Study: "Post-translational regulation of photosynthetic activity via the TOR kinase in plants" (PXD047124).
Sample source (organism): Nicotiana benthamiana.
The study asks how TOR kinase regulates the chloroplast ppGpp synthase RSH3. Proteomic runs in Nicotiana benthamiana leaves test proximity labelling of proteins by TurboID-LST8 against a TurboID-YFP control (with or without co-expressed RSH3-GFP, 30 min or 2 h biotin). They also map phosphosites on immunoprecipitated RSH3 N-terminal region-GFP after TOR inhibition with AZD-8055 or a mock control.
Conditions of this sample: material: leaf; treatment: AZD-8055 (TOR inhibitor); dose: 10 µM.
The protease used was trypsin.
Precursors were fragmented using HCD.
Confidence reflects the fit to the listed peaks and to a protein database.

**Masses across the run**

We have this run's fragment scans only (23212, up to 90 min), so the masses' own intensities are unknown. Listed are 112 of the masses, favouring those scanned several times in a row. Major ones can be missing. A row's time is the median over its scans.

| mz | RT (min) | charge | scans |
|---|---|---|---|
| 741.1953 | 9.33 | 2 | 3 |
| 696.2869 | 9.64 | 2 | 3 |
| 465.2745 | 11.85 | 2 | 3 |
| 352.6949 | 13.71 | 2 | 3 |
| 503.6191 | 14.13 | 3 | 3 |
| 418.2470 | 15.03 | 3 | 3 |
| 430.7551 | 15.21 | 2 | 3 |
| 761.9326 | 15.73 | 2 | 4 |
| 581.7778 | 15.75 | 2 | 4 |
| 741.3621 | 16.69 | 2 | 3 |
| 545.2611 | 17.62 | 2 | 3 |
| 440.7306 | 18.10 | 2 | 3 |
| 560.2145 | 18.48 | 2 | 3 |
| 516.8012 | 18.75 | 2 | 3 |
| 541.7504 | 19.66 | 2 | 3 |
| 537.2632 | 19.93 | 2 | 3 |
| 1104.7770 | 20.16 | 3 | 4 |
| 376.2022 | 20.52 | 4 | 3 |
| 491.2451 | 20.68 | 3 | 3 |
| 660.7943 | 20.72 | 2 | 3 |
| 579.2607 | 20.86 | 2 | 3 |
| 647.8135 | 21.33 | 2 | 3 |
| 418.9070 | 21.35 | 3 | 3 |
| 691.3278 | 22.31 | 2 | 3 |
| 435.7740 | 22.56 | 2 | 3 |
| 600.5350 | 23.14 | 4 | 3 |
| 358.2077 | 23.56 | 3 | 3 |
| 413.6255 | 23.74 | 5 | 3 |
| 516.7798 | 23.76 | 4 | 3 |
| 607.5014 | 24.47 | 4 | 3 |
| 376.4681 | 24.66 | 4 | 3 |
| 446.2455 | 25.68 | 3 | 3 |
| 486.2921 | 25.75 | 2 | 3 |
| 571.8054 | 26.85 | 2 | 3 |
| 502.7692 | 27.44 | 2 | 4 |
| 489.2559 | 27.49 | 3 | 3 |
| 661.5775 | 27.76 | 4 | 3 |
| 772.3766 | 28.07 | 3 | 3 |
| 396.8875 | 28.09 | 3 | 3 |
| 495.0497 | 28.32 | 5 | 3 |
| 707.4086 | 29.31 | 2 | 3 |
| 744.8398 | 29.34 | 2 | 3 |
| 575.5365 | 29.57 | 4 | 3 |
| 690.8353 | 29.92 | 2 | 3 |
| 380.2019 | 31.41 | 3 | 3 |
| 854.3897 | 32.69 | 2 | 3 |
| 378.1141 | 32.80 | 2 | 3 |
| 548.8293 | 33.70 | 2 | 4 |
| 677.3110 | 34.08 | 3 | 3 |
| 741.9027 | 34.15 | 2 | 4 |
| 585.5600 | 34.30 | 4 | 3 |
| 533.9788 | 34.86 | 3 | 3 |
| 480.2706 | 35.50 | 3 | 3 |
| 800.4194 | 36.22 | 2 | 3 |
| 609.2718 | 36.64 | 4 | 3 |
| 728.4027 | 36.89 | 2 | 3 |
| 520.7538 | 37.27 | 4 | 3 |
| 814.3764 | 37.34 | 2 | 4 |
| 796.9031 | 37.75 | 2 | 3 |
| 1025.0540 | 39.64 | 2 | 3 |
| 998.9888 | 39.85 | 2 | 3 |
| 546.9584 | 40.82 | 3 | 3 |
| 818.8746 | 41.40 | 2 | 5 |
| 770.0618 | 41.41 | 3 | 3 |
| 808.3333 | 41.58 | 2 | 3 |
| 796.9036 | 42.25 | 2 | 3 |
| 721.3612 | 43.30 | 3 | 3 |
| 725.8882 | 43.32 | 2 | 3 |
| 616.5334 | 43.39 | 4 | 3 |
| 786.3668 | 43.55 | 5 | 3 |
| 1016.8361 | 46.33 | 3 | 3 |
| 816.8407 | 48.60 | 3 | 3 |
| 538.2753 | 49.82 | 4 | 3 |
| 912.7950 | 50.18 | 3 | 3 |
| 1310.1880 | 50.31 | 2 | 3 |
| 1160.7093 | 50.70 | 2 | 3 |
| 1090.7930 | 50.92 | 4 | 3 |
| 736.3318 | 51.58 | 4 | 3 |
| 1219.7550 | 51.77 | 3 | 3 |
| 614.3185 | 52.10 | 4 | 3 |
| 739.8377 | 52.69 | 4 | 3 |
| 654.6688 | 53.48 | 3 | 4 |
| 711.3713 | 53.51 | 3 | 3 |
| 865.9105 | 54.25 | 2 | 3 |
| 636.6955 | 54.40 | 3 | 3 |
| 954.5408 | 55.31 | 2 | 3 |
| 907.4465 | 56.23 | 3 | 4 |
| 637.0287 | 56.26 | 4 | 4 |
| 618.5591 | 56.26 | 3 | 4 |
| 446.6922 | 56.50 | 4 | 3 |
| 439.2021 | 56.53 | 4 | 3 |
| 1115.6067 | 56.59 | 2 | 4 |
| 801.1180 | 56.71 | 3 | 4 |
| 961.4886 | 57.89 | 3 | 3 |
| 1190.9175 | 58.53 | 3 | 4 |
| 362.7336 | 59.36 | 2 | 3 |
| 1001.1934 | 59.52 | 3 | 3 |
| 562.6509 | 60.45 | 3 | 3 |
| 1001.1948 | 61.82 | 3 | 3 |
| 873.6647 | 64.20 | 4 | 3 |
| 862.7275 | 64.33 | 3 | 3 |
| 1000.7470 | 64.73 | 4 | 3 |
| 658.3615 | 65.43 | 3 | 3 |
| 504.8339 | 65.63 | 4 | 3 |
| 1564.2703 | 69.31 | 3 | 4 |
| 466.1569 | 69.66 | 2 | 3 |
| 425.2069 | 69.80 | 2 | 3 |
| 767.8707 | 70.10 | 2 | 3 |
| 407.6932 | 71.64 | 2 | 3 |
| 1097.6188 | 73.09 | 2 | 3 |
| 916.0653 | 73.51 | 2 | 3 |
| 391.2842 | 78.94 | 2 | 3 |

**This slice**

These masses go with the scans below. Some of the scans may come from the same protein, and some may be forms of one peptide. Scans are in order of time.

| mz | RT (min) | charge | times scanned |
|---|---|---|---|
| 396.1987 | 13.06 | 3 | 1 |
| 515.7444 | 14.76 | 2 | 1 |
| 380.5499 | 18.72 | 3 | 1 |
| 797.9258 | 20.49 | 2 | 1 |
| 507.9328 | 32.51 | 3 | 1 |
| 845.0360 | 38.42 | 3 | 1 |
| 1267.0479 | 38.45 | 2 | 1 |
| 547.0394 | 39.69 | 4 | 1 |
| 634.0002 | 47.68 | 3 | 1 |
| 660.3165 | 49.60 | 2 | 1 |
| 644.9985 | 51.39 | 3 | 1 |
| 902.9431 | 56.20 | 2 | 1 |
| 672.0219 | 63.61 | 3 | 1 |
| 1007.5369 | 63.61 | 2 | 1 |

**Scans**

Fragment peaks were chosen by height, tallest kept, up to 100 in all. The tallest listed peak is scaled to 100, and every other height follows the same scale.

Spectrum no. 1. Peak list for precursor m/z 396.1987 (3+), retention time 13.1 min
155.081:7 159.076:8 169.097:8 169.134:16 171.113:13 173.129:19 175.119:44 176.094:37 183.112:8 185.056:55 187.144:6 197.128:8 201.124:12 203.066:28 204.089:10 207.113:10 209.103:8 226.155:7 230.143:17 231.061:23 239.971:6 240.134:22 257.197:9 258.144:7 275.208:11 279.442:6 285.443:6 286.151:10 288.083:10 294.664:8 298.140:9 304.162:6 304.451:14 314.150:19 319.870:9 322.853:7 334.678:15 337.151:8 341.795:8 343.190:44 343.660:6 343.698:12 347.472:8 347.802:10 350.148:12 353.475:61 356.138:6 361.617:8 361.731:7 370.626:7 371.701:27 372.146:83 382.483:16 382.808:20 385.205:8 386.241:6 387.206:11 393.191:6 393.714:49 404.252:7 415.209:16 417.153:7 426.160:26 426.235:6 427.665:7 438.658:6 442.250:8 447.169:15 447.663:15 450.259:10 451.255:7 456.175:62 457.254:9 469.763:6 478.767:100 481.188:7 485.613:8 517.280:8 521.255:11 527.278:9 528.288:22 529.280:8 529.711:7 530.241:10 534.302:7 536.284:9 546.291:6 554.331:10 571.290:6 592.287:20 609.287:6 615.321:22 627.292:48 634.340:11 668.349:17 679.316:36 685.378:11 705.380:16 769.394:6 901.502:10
Best match: DDGLTPEQRR
Match probability: 99%
From: Small EDRK-rich factor 2-like (LOC104222519, A0A1U7WCV1, Nicotiana sylvestris)
Peak identities: y(1) at 175.119; a(2) at 203.066; y(3)^2 at 230.143; b(2) at 231.061; y(4)-NH3^2 at 286.151; b(3) at 288.083; y(4)^2 at 294.664; y(5)-NH3^2 at 334.678; y(5)^2 at 343.190; y(6)-NH3^2 at 385.205; y(6)^2 at 393.714; y(3)-NH3 at 442.250; y(7)^2 at 450.259; y(8)-H2O^2 at 469.763; y(8)^2 at 478.767; y(9)-H2O^2 at 527.278; y(9)^2 at 536.284; y(4)-NH3 at 571.290; y(5)-NH3 at 668.349; y(5) at 685.378; y(6)-NH3 at 769.394

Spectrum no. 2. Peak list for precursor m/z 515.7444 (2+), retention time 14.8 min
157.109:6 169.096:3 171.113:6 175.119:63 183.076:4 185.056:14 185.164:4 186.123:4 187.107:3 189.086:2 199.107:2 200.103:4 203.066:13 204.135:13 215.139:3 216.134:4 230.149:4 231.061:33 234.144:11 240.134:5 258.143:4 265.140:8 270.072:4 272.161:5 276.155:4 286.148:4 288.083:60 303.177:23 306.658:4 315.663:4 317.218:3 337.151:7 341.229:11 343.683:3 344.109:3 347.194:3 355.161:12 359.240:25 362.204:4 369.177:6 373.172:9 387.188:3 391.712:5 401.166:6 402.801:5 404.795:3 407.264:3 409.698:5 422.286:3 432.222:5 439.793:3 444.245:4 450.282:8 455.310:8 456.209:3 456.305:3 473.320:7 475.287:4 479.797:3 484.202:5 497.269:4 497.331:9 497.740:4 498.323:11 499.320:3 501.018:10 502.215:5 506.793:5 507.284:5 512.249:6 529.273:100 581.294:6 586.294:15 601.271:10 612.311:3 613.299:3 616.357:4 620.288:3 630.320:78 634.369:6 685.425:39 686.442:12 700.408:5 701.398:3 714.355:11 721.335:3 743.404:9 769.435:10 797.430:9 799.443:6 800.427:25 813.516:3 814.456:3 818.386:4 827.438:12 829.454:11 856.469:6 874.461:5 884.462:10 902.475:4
Relative to scan 1, the neutral mass is about 156.10 Da lighter. Recurring here: scan 1's b(2), b(3) and y(1). Moved by the same mass, divided by the ion's charge: scan 1's y(5) to 529.273 (y(4) here), y(5)^2 to 265.140 (y(4)^2 here), y(6)^2 to 315.663 (y(5)^2 here).
Best match: DDGLTPEQR
Match probability: 99%
From: Small EDRK-rich factor 2-like (LOC104222519, A0A1U7WCV1, Nicotiana sylvestris)
Peak identities: y(1)-H2O at 157.109; internal GL at 171.113; y(1) at 175.119; internal TP at 199.107; a(2) at 203.066; internal LT at 215.139; b(2) at 231.061; y(4)^2 at 265.140; b(3)-H2O at 270.072; internal GLT at 272.161; y(2)-NH3 at 286.148; b(3) at 288.083; y(2) at 303.177; y(5)-H2O^2 at 306.658; y(5)^2 at 315.663; internal PEQ-H2O at 337.151; internal PEQ at 355.161; a(4) at 373.172; internal DGLT at 387.188; y(7)-H2O^2 at 391.712; b(4) at 401.166; y(3) at 432.222; internal TPEQ at 456.209; b(5)-H2O at 484.202; b(5) at 502.215; y(4)-NH3 at 512.249; y(4) at 529.273; y(5)-H2O at 612.311; y(5)-NH3 at 613.299; y(5) at 630.320; y(6) at 743.404; y(7) at 800.427

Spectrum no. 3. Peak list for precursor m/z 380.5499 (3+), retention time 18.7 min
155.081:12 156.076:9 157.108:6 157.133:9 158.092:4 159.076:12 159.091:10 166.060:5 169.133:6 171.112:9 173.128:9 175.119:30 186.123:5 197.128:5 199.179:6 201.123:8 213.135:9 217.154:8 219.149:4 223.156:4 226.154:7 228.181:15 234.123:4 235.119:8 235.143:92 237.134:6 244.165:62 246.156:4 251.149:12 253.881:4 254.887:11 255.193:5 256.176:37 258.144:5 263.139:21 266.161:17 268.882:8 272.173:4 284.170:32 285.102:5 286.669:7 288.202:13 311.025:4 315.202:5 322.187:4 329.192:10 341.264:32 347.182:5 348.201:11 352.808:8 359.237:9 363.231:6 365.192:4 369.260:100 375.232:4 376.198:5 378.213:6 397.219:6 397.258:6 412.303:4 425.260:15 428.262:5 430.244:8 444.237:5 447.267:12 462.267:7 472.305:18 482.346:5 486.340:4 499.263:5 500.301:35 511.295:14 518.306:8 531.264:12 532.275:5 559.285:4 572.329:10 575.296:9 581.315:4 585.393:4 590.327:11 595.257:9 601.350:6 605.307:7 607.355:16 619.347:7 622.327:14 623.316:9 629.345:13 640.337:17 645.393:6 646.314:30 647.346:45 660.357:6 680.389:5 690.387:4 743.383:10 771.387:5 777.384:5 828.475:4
Best match: RVLMENIHK
Match probability: 99%
From: Ribosomal protein L19 (LOC104224431, A0A1U7WJF7, Nicotiana sylvestris)
Peak identities: a(2) at 228.181; b(2) at 256.176; y(2)-H2O at 266.161; y(2) at 284.170; a(3) at 341.264; internal NIH at 365.192; b(3) at 369.260; y(3) at 397.258; a(4) at 472.305; b(4) at 500.301; y(4) at 511.295; a(5) at 601.350; y(5)-H2O at 622.327; y(5)-NH3 at 623.316; b(5) at 629.345; y(5) at 640.337; b(6) at 743.383; y(6) at 771.387

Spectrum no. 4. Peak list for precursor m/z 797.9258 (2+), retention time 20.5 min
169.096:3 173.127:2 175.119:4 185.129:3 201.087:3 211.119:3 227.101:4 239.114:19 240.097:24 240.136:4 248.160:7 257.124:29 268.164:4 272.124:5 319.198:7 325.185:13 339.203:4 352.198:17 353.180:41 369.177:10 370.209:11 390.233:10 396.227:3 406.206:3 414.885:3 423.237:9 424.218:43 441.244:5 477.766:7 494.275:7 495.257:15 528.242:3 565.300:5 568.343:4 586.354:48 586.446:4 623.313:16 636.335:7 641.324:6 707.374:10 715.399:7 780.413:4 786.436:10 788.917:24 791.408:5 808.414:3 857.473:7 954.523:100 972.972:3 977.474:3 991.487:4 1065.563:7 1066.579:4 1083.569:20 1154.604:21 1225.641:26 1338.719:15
Best match: QQIAAEPAAEPVAATK
Match probability: 99%
From: Nucleolin-like isoform X1 (LOC104215609, A0A1U7VBM2, Nicotiana sylvestris)
Peak identities: internal PA at 169.096; internal IA at 185.129; internal AE at 201.087; internal EP at 227.101; b(2)-H2O at 239.114; b(2)-NH3 at 240.097; internal PAA at 240.136; y(2) at 248.160; b(2) at 257.124; internal PVA at 268.164; internal AAE at 272.124; y(3) at 319.198; internal PVAA at 339.203; b(3)-H2O at 352.198; b(3)-NH3 at 353.180; internal AAEP at 369.177; b(3) at 370.209; y(4) at 390.233; b(4)-H2O at 423.237; b(4)-NH3 at 424.218; b(4) at 441.244; y(10)^2 at 477.766; b(5)-H2O at 494.275; b(5)-NH3 at 495.257; internal PAAEPV at 565.300; y(6)-H2O at 568.343; y(6) at 586.354; b(6)-H2O at 623.313; b(6) at 641.324; y(7) at 715.399; y(8) at 786.436; p-H2O^2 at 788.917; b(8)-H2O at 791.408; y(9) at 857.473; y(10) at 954.523; b(10)-H2O at 991.487; y(11)-H2O at 1065.563; y(11) at 1083.569; y(12) at 1154.604; y(13) at 1225.641; y(14) at 1338.719

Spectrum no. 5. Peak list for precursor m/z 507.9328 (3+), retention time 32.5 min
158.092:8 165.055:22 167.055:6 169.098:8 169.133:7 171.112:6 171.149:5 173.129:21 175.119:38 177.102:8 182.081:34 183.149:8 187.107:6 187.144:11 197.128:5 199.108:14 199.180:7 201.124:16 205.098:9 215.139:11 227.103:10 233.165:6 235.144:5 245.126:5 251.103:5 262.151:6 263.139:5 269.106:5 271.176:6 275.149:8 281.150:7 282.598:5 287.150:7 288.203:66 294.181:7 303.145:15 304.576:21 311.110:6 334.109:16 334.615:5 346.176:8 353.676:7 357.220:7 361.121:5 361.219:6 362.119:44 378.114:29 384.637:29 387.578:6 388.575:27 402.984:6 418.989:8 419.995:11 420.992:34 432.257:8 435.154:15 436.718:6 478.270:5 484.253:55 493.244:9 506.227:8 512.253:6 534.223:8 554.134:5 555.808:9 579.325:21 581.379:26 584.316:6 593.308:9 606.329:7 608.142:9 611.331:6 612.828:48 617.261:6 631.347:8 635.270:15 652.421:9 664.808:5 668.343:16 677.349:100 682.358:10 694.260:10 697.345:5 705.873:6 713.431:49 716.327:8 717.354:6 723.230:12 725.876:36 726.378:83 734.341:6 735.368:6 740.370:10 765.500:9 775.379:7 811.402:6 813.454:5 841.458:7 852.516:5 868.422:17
Best match: APENFRLDFAVSR
Match probability: 99%
From: Ferredoxin--NADP reductase, chloroplastic (LOC104241035, A0A1U7XQ91, Nicotiana sylvestris)
Peak identities: y(1)-NH3 at 158.092; b(2) at 169.098; y(1) at 175.119; y(2)-NH3 at 245.126; y(2) at 262.151; y(3) at 361.219; y(4) at 432.257; y(12)^3 at 484.253; y(9)^2 at 555.808; y(5) at 579.325; y(10)^2 at 612.828; y(11)-H2O^2 at 668.343; y(11)^2 at 677.349; b(6)-H2O at 697.345; y(12)^2 at 725.876

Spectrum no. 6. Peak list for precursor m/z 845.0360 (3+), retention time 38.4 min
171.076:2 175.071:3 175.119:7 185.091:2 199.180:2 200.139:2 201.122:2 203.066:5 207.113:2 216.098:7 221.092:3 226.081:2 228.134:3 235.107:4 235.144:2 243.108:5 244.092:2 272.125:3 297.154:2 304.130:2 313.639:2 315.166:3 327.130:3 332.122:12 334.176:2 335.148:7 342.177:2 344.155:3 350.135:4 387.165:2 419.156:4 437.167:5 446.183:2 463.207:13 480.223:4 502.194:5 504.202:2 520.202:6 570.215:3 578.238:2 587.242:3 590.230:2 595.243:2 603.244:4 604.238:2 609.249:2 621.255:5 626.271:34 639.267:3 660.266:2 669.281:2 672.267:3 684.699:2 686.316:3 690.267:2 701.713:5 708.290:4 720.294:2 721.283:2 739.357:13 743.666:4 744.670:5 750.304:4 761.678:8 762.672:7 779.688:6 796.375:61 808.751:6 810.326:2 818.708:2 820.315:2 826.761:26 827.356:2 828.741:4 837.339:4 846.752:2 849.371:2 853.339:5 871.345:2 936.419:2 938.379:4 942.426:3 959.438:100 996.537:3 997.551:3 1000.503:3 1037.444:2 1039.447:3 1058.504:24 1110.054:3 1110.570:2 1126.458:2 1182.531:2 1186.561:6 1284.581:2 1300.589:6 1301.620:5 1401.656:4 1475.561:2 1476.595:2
Best match: DSFSTTSYGDATNQVYGLYQC(+57.02)R
Match probability: 99%
From: Cysteine-rich repeat secretory protein 55-like (LOC107827691, A0A1S4DAB9, Nicotiana tabacum)
Peak identities: a(2) at 175.071; y(1) at 175.119; internal QV-CO at 200.139; b(2) at 203.066; internal SF-CO at 207.113; internal TN at 216.098; internal YG at 221.092; internal QV at 228.134; internal SF at 235.107; internal NQ at 243.108; internal GDA at 244.092; y(4)^2 at 313.639; b(3)-H2O at 332.122; internal YGL at 334.176; y(2) at 335.148; internal NQV at 342.177; internal TNQ at 344.155; b(3) at 350.135; b(4)-H2O at 419.156; b(4) at 437.167; y(3)-NH3 at 446.183; y(3) at 463.207; y(7)^2 at 480.223; b(5)-H2O at 520.202; y(4)-NH3 at 609.249; b(6)-H2O at 621.255; y(4) at 626.271; b(6) at 639.267; b(7)-H2O at 708.290; y(5) at 739.357; y(6) at 796.375; b(8)-H2O at 871.345; y(7) at 959.438; y(8) at 1058.504; y(9) at 1186.561; y(11) at 1401.656

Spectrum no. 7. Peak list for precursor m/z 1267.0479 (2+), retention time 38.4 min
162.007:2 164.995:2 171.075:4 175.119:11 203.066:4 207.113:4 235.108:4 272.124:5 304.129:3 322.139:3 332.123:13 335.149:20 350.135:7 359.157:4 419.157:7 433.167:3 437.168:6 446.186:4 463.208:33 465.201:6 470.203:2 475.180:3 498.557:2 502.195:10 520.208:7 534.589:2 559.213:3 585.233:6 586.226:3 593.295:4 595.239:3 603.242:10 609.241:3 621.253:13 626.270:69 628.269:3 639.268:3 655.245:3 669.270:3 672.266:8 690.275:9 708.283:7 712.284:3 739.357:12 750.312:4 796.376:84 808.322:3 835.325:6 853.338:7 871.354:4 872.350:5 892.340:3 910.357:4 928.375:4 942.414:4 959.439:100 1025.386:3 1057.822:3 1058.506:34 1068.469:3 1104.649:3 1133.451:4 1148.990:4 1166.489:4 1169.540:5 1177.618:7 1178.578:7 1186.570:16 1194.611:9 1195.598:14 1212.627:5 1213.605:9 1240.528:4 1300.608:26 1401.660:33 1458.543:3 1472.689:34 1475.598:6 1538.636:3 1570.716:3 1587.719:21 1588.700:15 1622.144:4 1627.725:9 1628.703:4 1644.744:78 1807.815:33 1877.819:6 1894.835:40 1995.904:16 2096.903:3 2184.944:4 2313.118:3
The same neutral mass as scan 6, in a different charge state and at about the same time. The peaks in common include scan 6's y(3), y(4), y(5), y(6), y(7), y(8), y(9) and y(11).
Best match: DSFSTTSYGDATNQVYGLYQC(+57.02)R
Match probability: 99%
From: Cysteine-rich repeat secretory protein 55-like (LOC107827691, A0A1S4DAB9, Nicotiana tabacum)
Peak identities: y(1) at 175.119; b(2) at 203.066; internal SF-CO at 207.113; internal SF at 235.108; a(3) at 322.139; b(3)-H2O at 332.123; y(2) at 335.149; b(3) at 350.135; b(4)-H2O at 419.157; b(4) at 437.168; y(3)-NH3 at 446.186; y(3) at 463.208; b(5)-H2O at 520.208; y(4)-NH3 at 609.241; b(6)-H2O at 621.253; y(4) at 626.270; b(6) at 639.268; b(7)-H2O at 708.283; y(5) at 739.357; y(6) at 796.376; b(8)-H2O at 871.354; b(9)-H2O at 928.375; y(7)-NH3 at 942.414; y(7) at 959.439; y(8) at 1058.506; y(9)-NH3 at 1169.540; y(9) at 1186.570; y(10) at 1300.608; y(11) at 1401.660; y(12) at 1472.689; b(14) at 1475.598; y(13) at 1587.719; y(14)-NH3 at 1627.725; y(14) at 1644.744; y(15) at 1807.815; y(16)-NH3 at 1877.819; y(16) at 1894.835; y(17) at 1995.904

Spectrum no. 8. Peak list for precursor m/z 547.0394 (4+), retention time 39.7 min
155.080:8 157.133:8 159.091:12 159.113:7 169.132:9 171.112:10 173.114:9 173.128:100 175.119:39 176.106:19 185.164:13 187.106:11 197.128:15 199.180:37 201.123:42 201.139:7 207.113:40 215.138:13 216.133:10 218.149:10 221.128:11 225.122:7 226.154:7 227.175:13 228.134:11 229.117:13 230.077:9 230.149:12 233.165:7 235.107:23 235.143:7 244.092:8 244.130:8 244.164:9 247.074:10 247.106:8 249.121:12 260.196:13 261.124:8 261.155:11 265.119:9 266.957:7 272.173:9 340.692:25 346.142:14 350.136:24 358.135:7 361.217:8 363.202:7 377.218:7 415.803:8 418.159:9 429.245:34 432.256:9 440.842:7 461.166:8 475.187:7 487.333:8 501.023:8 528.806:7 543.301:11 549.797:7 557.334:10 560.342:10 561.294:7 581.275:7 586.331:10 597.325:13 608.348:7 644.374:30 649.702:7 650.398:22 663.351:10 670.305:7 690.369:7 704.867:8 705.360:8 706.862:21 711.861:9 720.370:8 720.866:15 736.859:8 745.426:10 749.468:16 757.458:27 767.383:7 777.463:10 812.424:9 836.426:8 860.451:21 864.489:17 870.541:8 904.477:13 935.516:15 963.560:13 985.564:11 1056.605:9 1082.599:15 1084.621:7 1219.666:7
Best match: unknown

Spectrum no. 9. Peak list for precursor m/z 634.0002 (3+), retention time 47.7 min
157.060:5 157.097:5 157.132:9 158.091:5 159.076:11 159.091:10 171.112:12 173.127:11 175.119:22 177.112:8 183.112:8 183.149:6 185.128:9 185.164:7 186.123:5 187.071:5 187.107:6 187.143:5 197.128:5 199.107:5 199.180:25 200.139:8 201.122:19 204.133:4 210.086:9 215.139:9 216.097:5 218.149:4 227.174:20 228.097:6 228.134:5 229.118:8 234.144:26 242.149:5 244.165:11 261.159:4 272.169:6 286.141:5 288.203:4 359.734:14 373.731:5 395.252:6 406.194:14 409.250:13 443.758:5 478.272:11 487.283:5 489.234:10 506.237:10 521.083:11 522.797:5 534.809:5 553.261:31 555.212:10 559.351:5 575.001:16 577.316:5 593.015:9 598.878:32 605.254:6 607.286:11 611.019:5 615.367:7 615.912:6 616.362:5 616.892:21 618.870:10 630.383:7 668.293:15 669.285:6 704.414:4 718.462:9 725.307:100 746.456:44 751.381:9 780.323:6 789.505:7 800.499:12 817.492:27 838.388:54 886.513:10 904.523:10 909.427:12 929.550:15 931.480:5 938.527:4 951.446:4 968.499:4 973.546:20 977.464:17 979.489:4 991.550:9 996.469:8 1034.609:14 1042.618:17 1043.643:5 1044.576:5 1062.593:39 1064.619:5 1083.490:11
Best match: LRLYSIASSALGDFGDSK
Match probability: 99%
From: Ferredoxin--NADP reductase, chloroplastic (LOC104241035, A0A1U7XQ91, Nicotiana sylvestris)
Peak identities: internal IA-CO at 157.132; internal AS at 159.076; internal LG at 171.112; internal SI-CO at 173.127; internal SI-H2O at 183.112; internal IA at 185.128; internal SI at 201.122; y(2) at 234.144; internal ALG at 242.149; internal LGD at 286.141; b(6)^2 at 373.731; y(4) at 406.194; b(7)^2 at 409.250; b(8)-H2O^2 at 443.758; b(9)-H2O^2 at 487.283; b(10)-H2O^2 at 522.797; y(5) at 553.261; b(5)-H2O at 615.367; y(6) at 668.293; a(6) at 718.462; y(7) at 725.307; b(6) at 746.456; b(7) at 817.492; y(8) at 838.388; b(8)-H2O at 886.513; b(8) at 904.523; y(9) at 909.427; b(9)-H2O at 973.546; b(9) at 991.550; y(10) at 996.469; b(10)-H2O at 1044.576; b(10) at 1062.593; y(11) at 1083.490

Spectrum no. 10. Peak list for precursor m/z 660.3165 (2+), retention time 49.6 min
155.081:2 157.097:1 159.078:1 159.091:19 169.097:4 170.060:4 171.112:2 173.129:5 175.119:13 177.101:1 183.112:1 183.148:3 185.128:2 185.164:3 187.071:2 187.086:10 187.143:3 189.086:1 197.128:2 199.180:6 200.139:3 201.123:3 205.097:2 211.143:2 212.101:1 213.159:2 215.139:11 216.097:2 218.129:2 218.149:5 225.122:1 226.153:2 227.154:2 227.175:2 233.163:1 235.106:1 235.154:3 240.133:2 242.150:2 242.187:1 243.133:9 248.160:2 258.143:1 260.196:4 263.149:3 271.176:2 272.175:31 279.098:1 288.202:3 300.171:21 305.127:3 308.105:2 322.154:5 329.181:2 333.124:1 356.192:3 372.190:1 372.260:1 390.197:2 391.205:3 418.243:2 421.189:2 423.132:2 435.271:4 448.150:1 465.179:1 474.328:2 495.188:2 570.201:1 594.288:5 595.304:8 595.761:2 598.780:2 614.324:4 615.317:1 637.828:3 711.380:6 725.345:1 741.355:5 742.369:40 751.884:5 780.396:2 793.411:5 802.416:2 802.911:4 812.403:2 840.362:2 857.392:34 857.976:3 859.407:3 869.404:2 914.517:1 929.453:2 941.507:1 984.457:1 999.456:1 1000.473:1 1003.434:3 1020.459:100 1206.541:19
Best match: IWYDFC(+57.02)FLR
Match probability: 99%
From: Cysteine-rich repeat secretory protein 55-like (LOC107827691, A0A1S4DAB9, Nicotiana tabacum)
Peak identities: W immonium at 159.091; y(1) at 175.119; y(2)-NH3 at 271.176; a(2) at 272.175; internal YD at 279.098; y(2) at 288.202; b(2) at 300.171; internal FC(+57.02) at 308.105; y(3)-NH3 at 418.243; internal C(+57.02)FL at 421.189; internal DFC(+57.02) at 423.132; y(3) at 435.271; internal WYD at 465.179; internal DFC(+57.02)F at 570.201; y(4) at 595.304; y(5)-NH3 at 725.345; y(5) at 742.369; y(6)-NH3 at 840.362; y(6) at 857.392; y(7)-NH3 at 1003.434; y(7) at 1020.459; y(8) at 1206.541

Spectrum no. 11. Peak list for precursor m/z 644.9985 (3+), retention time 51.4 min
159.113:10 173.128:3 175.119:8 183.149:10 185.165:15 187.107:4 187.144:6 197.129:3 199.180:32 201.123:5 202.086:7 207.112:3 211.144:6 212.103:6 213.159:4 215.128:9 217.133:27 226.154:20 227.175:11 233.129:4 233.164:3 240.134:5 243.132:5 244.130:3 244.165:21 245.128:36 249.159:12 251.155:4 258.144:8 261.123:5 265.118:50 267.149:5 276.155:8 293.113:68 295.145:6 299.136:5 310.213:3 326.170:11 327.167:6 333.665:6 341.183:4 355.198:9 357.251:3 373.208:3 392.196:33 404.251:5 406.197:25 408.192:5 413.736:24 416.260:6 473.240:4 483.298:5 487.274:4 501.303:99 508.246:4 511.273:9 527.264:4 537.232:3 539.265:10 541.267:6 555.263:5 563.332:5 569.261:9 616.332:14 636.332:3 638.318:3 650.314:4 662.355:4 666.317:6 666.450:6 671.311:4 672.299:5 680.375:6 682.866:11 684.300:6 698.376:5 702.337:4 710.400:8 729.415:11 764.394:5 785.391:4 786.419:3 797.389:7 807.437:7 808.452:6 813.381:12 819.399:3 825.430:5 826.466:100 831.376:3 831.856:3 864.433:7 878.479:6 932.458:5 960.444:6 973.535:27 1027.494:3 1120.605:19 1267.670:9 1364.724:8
Best match: YELYPFFFPLDPKEK
Match probability: 99%
From: Cysteine-rich repeat secretory protein 55-like (LOC107827691, A0A1S4DAB9, Nicotiana tabacum)
Peak identities: internal PL-CO at 183.149; internal PL at 211.144; internal PF-CO at 217.133; internal PK at 226.154; internal YP-CO at 233.129; internal EL at 243.132; internal PF at 245.128; y(4)^2 at 251.155; y(2)-H2O at 258.144; internal YP at 261.123; a(2) at 265.118; internal FF-CO at 267.149; y(2) at 276.155; b(2) at 293.113; internal FF at 295.145; internal PLD at 326.170; internal DPK at 341.183; internal PKE at 355.198; internal PFF at 392.196; y(3) at 404.251; b(3) at 406.197; internal YPF at 408.192; y(7)^2 at 413.736; internal FPLD at 473.240; y(8)^2 at 487.274; y(4) at 501.303; internal PFFF at 539.265; a(4) at 541.267; internal YPFF at 555.263; b(4) at 569.261; y(5) at 616.332; a(5) at 638.318; b(5) at 666.317; y(11)^2 at 682.866; y(6) at 729.415; y(12)^2 at 764.394; a(6) at 785.391; y(7)-H2O at 808.452; b(6) at 813.381; y(7) at 826.466; a(7) at 932.458; b(7) at 960.444; y(8) at 973.535; y(9) at 1120.605; y(10) at 1267.670; y(11) at 1364.724

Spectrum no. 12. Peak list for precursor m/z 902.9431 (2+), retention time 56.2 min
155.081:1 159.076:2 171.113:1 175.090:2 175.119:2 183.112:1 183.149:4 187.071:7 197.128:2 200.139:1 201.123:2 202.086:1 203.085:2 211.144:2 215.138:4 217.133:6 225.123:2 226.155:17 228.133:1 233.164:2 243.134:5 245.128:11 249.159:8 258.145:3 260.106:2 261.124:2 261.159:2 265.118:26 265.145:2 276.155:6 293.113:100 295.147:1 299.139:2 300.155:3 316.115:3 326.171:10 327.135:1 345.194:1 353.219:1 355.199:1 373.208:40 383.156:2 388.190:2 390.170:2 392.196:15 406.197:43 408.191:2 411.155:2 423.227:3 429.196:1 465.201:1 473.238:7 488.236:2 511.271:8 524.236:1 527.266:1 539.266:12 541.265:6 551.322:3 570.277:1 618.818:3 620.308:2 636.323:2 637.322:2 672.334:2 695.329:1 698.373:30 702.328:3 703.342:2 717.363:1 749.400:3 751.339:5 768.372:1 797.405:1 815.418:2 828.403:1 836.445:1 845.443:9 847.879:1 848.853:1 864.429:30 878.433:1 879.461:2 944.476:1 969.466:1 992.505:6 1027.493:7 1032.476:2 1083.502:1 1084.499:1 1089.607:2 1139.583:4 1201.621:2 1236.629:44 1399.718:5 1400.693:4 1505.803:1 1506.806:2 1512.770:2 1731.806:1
Compared with scan 11, the neutral mass is about 128.10 Da lighter. Recurring here: that scan's b(2) and b(3). Shifted by that mass: scan 11's y(3) to 276.155 (y(2) here), y(4) to 373.208 (y(3) here), y(5) to 488.236 (y(4) here), y(7) to 698.373 (y(6) here), y(8) to 845.443 (y(7) here).
Best match: YELYPFFFPLDPKE
Match probability: 99%
From: Cysteine-rich repeat secretory protein 55-like (LOC107827691, A0A1S4DAB9, Nicotiana tabacum)
Peak identities: internal PL-CO at 183.149; internal PL at 211.144; internal EL-CO at 215.138; internal PF-CO at 217.133; internal EL-H2O at 225.123; internal PK at 226.155; internal EL at 243.134; internal PF at 245.128; y(2)-H2O at 258.145; internal YP at 261.124; a(2) at 265.118; y(2) at 276.155; b(2) at 293.113; internal PLD at 326.171; y(3)-H2O at 355.199; y(3) at 373.208; b(3)-H2O at 388.190; internal PFF at 392.196; b(3) at 406.197; internal YPF at 408.191; y(7)^2 at 423.227; internal FPLD at 473.238; y(4) at 488.236; internal PFFF at 539.266; internal PLDPK at 551.322; y(10)^2 at 618.818; y(6) at 698.373; internal PFFFPL at 749.400; y(7)-NH3 at 828.403; y(7) at 845.443; y(8) at 992.505; y(9) at 1139.583; y(10) at 1236.629; y(12) at 1512.770

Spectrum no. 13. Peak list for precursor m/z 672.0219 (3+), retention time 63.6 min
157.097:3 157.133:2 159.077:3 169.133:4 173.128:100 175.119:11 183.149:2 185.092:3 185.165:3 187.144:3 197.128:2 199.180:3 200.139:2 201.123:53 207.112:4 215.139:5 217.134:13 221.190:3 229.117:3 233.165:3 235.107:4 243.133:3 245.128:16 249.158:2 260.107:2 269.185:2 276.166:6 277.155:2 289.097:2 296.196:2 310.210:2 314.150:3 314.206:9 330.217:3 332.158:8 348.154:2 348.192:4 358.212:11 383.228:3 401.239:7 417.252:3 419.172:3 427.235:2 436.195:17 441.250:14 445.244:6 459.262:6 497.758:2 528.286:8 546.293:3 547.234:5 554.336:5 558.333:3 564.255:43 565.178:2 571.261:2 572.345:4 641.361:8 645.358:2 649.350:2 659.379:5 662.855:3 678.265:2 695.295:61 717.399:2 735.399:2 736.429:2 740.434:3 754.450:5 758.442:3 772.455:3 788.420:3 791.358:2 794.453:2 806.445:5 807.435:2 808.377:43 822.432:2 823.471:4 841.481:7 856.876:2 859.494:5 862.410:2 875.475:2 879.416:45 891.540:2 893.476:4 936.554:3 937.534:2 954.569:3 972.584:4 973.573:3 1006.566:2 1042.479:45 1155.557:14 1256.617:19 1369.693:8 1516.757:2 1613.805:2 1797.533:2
Best match: SILSPFLTLYALMQC(+57.02)TR
Match probability: 99%
From: Cysteine-rich repeat secretory protein 55-like (LOC107827691, A0A1S4DAB9, Nicotiana tabacum)
Peak identities: internal SP-CO at 157.097; a(2) at 173.128; y(1) at 175.119; internal SP at 185.092; internal LT-CO at 187.144; internal LT-H2O at 197.128; b(2) at 201.123; internal YA-CO at 207.112; internal LT at 215.139; internal PF-CO at 217.134; internal YA at 235.107; internal PF at 245.128; internal LY-CO at 249.158; internal MQ at 260.107; y(2) at 276.166; internal LY at 277.155; internal QC(+57.02) at 289.097; b(3)-H2O at 296.196; internal SPF-H2O at 314.150; b(3) at 314.206; internal SPF at 332.158; y(5)^2 at 348.154; internal LYA at 348.192; internal PFL at 358.212; b(4)-H2O at 383.228; b(4) at 401.239; y(3)-NH3 at 419.172; y(3) at 436.195; internal LSPF at 445.244; internal PFLT at 459.262; y(4)-NH3 at 547.234; y(4) at 564.255; internal PFLTL at 572.345; b(6) at 645.358; y(5)-NH3 at 678.265; y(5) at 695.295; b(7)-H2O at 740.434; b(7) at 758.442; y(6)-NH3 at 791.358; y(6) at 808.377; b(8)-H2O at 841.481; b(8) at 859.494; y(7) at 879.416; b(9)-H2O at 954.569; b(9) at 972.584; y(8) at 1042.479; y(9) at 1155.557; y(10) at 1256.617; y(11) at 1369.693; y(12) at 1516.757; y(13) at 1613.805

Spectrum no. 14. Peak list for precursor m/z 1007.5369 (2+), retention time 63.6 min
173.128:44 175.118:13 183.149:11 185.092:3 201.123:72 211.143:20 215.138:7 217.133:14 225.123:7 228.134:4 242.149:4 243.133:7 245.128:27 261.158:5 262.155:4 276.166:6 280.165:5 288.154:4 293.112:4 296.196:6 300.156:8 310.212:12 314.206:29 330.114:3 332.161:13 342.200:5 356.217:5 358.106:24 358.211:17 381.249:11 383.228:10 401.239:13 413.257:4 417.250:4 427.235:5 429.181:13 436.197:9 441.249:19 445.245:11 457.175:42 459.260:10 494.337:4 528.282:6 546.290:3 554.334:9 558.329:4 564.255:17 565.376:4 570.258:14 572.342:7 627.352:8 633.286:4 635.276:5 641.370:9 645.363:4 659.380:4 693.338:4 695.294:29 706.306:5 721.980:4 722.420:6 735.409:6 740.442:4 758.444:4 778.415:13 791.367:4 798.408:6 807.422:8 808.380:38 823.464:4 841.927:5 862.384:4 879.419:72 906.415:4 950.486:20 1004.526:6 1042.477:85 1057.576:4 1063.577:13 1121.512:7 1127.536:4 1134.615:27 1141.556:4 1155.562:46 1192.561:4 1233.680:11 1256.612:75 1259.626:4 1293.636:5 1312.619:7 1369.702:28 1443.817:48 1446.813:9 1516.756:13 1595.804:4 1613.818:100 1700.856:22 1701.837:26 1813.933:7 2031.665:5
The same neutral mass as scan 13, at another charge and at about the same time. Shared peaks include that scan's y(6), y(7), y(8), y(9), y(10), y(11), y(12) and y(13).
Best match: SILSPFLTLYALMQC(+57.02)TR
Match probability: 90%
From: Cysteine-rich repeat secretory protein 55-like (LOC107827691, A0A1S4DAB9, Nicotiana tabacum)
Peak identities: a(2) at 173.128; y(1) at 175.118; internal SP at 185.092; b(2) at 201.123; internal LT at 215.138; internal PF-CO at 217.133; internal PF at 245.128; internal FL at 261.158; y(2) at 276.166; b(3)-H2O at 296.196; b(3) at 314.206; internal SPF at 332.161; internal PFL at 358.211; b(4)-H2O at 383.228; b(4) at 401.239; y(3) at 436.197; internal LSPF at 445.245; internal PFLT at 459.260; y(4) at 564.255; internal PFLTL at 572.342; b(6)-H2O at 627.352; b(6) at 645.363; y(5) at 695.294; internal PFLTLY at 735.409; b(7)-H2O at 740.442; b(7) at 758.444; y(13)-H2O^2 at 798.408; y(13)^2 at 807.422; y(6) at 808.380; y(14)-H2O^2 at 841.927; y(7)-NH3 at 862.384; y(7) at 879.419; y(8) at 1042.477; y(9) at 1155.562; y(10) at 1256.612; y(11) at 1369.702; y(12) at 1516.756; y(13)-H2O at 1595.804; y(13) at 1613.818; y(14) at 1700.856; y(15) at 1813.933

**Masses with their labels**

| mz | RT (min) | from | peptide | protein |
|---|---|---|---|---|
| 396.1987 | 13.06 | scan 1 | DDGLTPEQRR | Small EDRK-rich factor 2-like (A0A1U7WCV1) |
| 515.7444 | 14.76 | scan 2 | DDGLTPEQR | Small EDRK-rich factor 2-like (A0A1U7WCV1) |
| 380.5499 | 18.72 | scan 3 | RVLMENIHK | Ribosomal protein L19 (A0A1U7WJF7) |
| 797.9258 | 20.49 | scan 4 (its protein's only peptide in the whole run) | QQIAAEPAAEPVAATK | Nucleolin-like isoform X1 (A0A1U7VBM2) (rests on one peptide) |
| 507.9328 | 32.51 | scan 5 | APENFRLDFAVSR | Ferredoxin--NADP reductase, chloroplastic (A0A1U7XQ91) |
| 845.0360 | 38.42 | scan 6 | DSFSTTSYGDATNQVYGLYQC(+57.02)R | Cysteine-rich repeat secretory protein 55-like (A0A1S4DAB9) |
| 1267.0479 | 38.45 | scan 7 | DSFSTTSYGDATNQVYGLYQC(+57.02)R | Cysteine-rich repeat secretory protein 55-like (A0A1S4DAB9) |
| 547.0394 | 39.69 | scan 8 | unassigned | - |
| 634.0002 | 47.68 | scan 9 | LRLYSIASSALGDFGDSK | Ferredoxin--NADP reductase, chloroplastic (A0A1U7XQ91) |
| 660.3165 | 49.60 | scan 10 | IWYDFC(+57.02)FLR | Cysteine-rich repeat secretory protein 55-like (A0A1S4DAB9) |
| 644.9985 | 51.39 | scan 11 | YELYPFFFPLDPKEK | Cysteine-rich repeat secretory protein 55-like (A0A1S4DAB9) |
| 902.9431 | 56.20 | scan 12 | YELYPFFFPLDPKE | Cysteine-rich repeat secretory protein 55-like (A0A1S4DAB9) |
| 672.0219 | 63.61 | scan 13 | SILSPFLTLYALMQC(+57.02)TR | Cysteine-rich repeat secretory protein 55-like (A0A1S4DAB9) |
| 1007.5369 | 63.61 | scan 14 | SILSPFLTLYALMQC(+57.02)TR | Cysteine-rich repeat secretory protein 55-like (A0A1S4DAB9) |

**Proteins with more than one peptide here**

- Scans 1 and 2: 2 peptides of Small EDRK-rich factor 2-like (LOC104222519, A0A1U7WCV1, Nicotiana sylvestris). These scans cover residues 26-35 of its 66 residues.
- Scans 5 and 9: 2 peptides of Ferredoxin--NADP reductase, chloroplastic (LOC104241035, A0A1U7XQ91, Nicotiana sylvestris). These scans cover residues 140-157 and 271-283 of its 362 residues.
- Scans 6, 7, 10, 11, 12, 13 and 14: 5 peptides of Cysteine-rich repeat secretory protein 55-like (LOC107827691, A0A1S4DAB9, Nicotiana tabacum). These scans cover residues 58-79, 110-118, 176-192 and 231-245 of its 261 residues.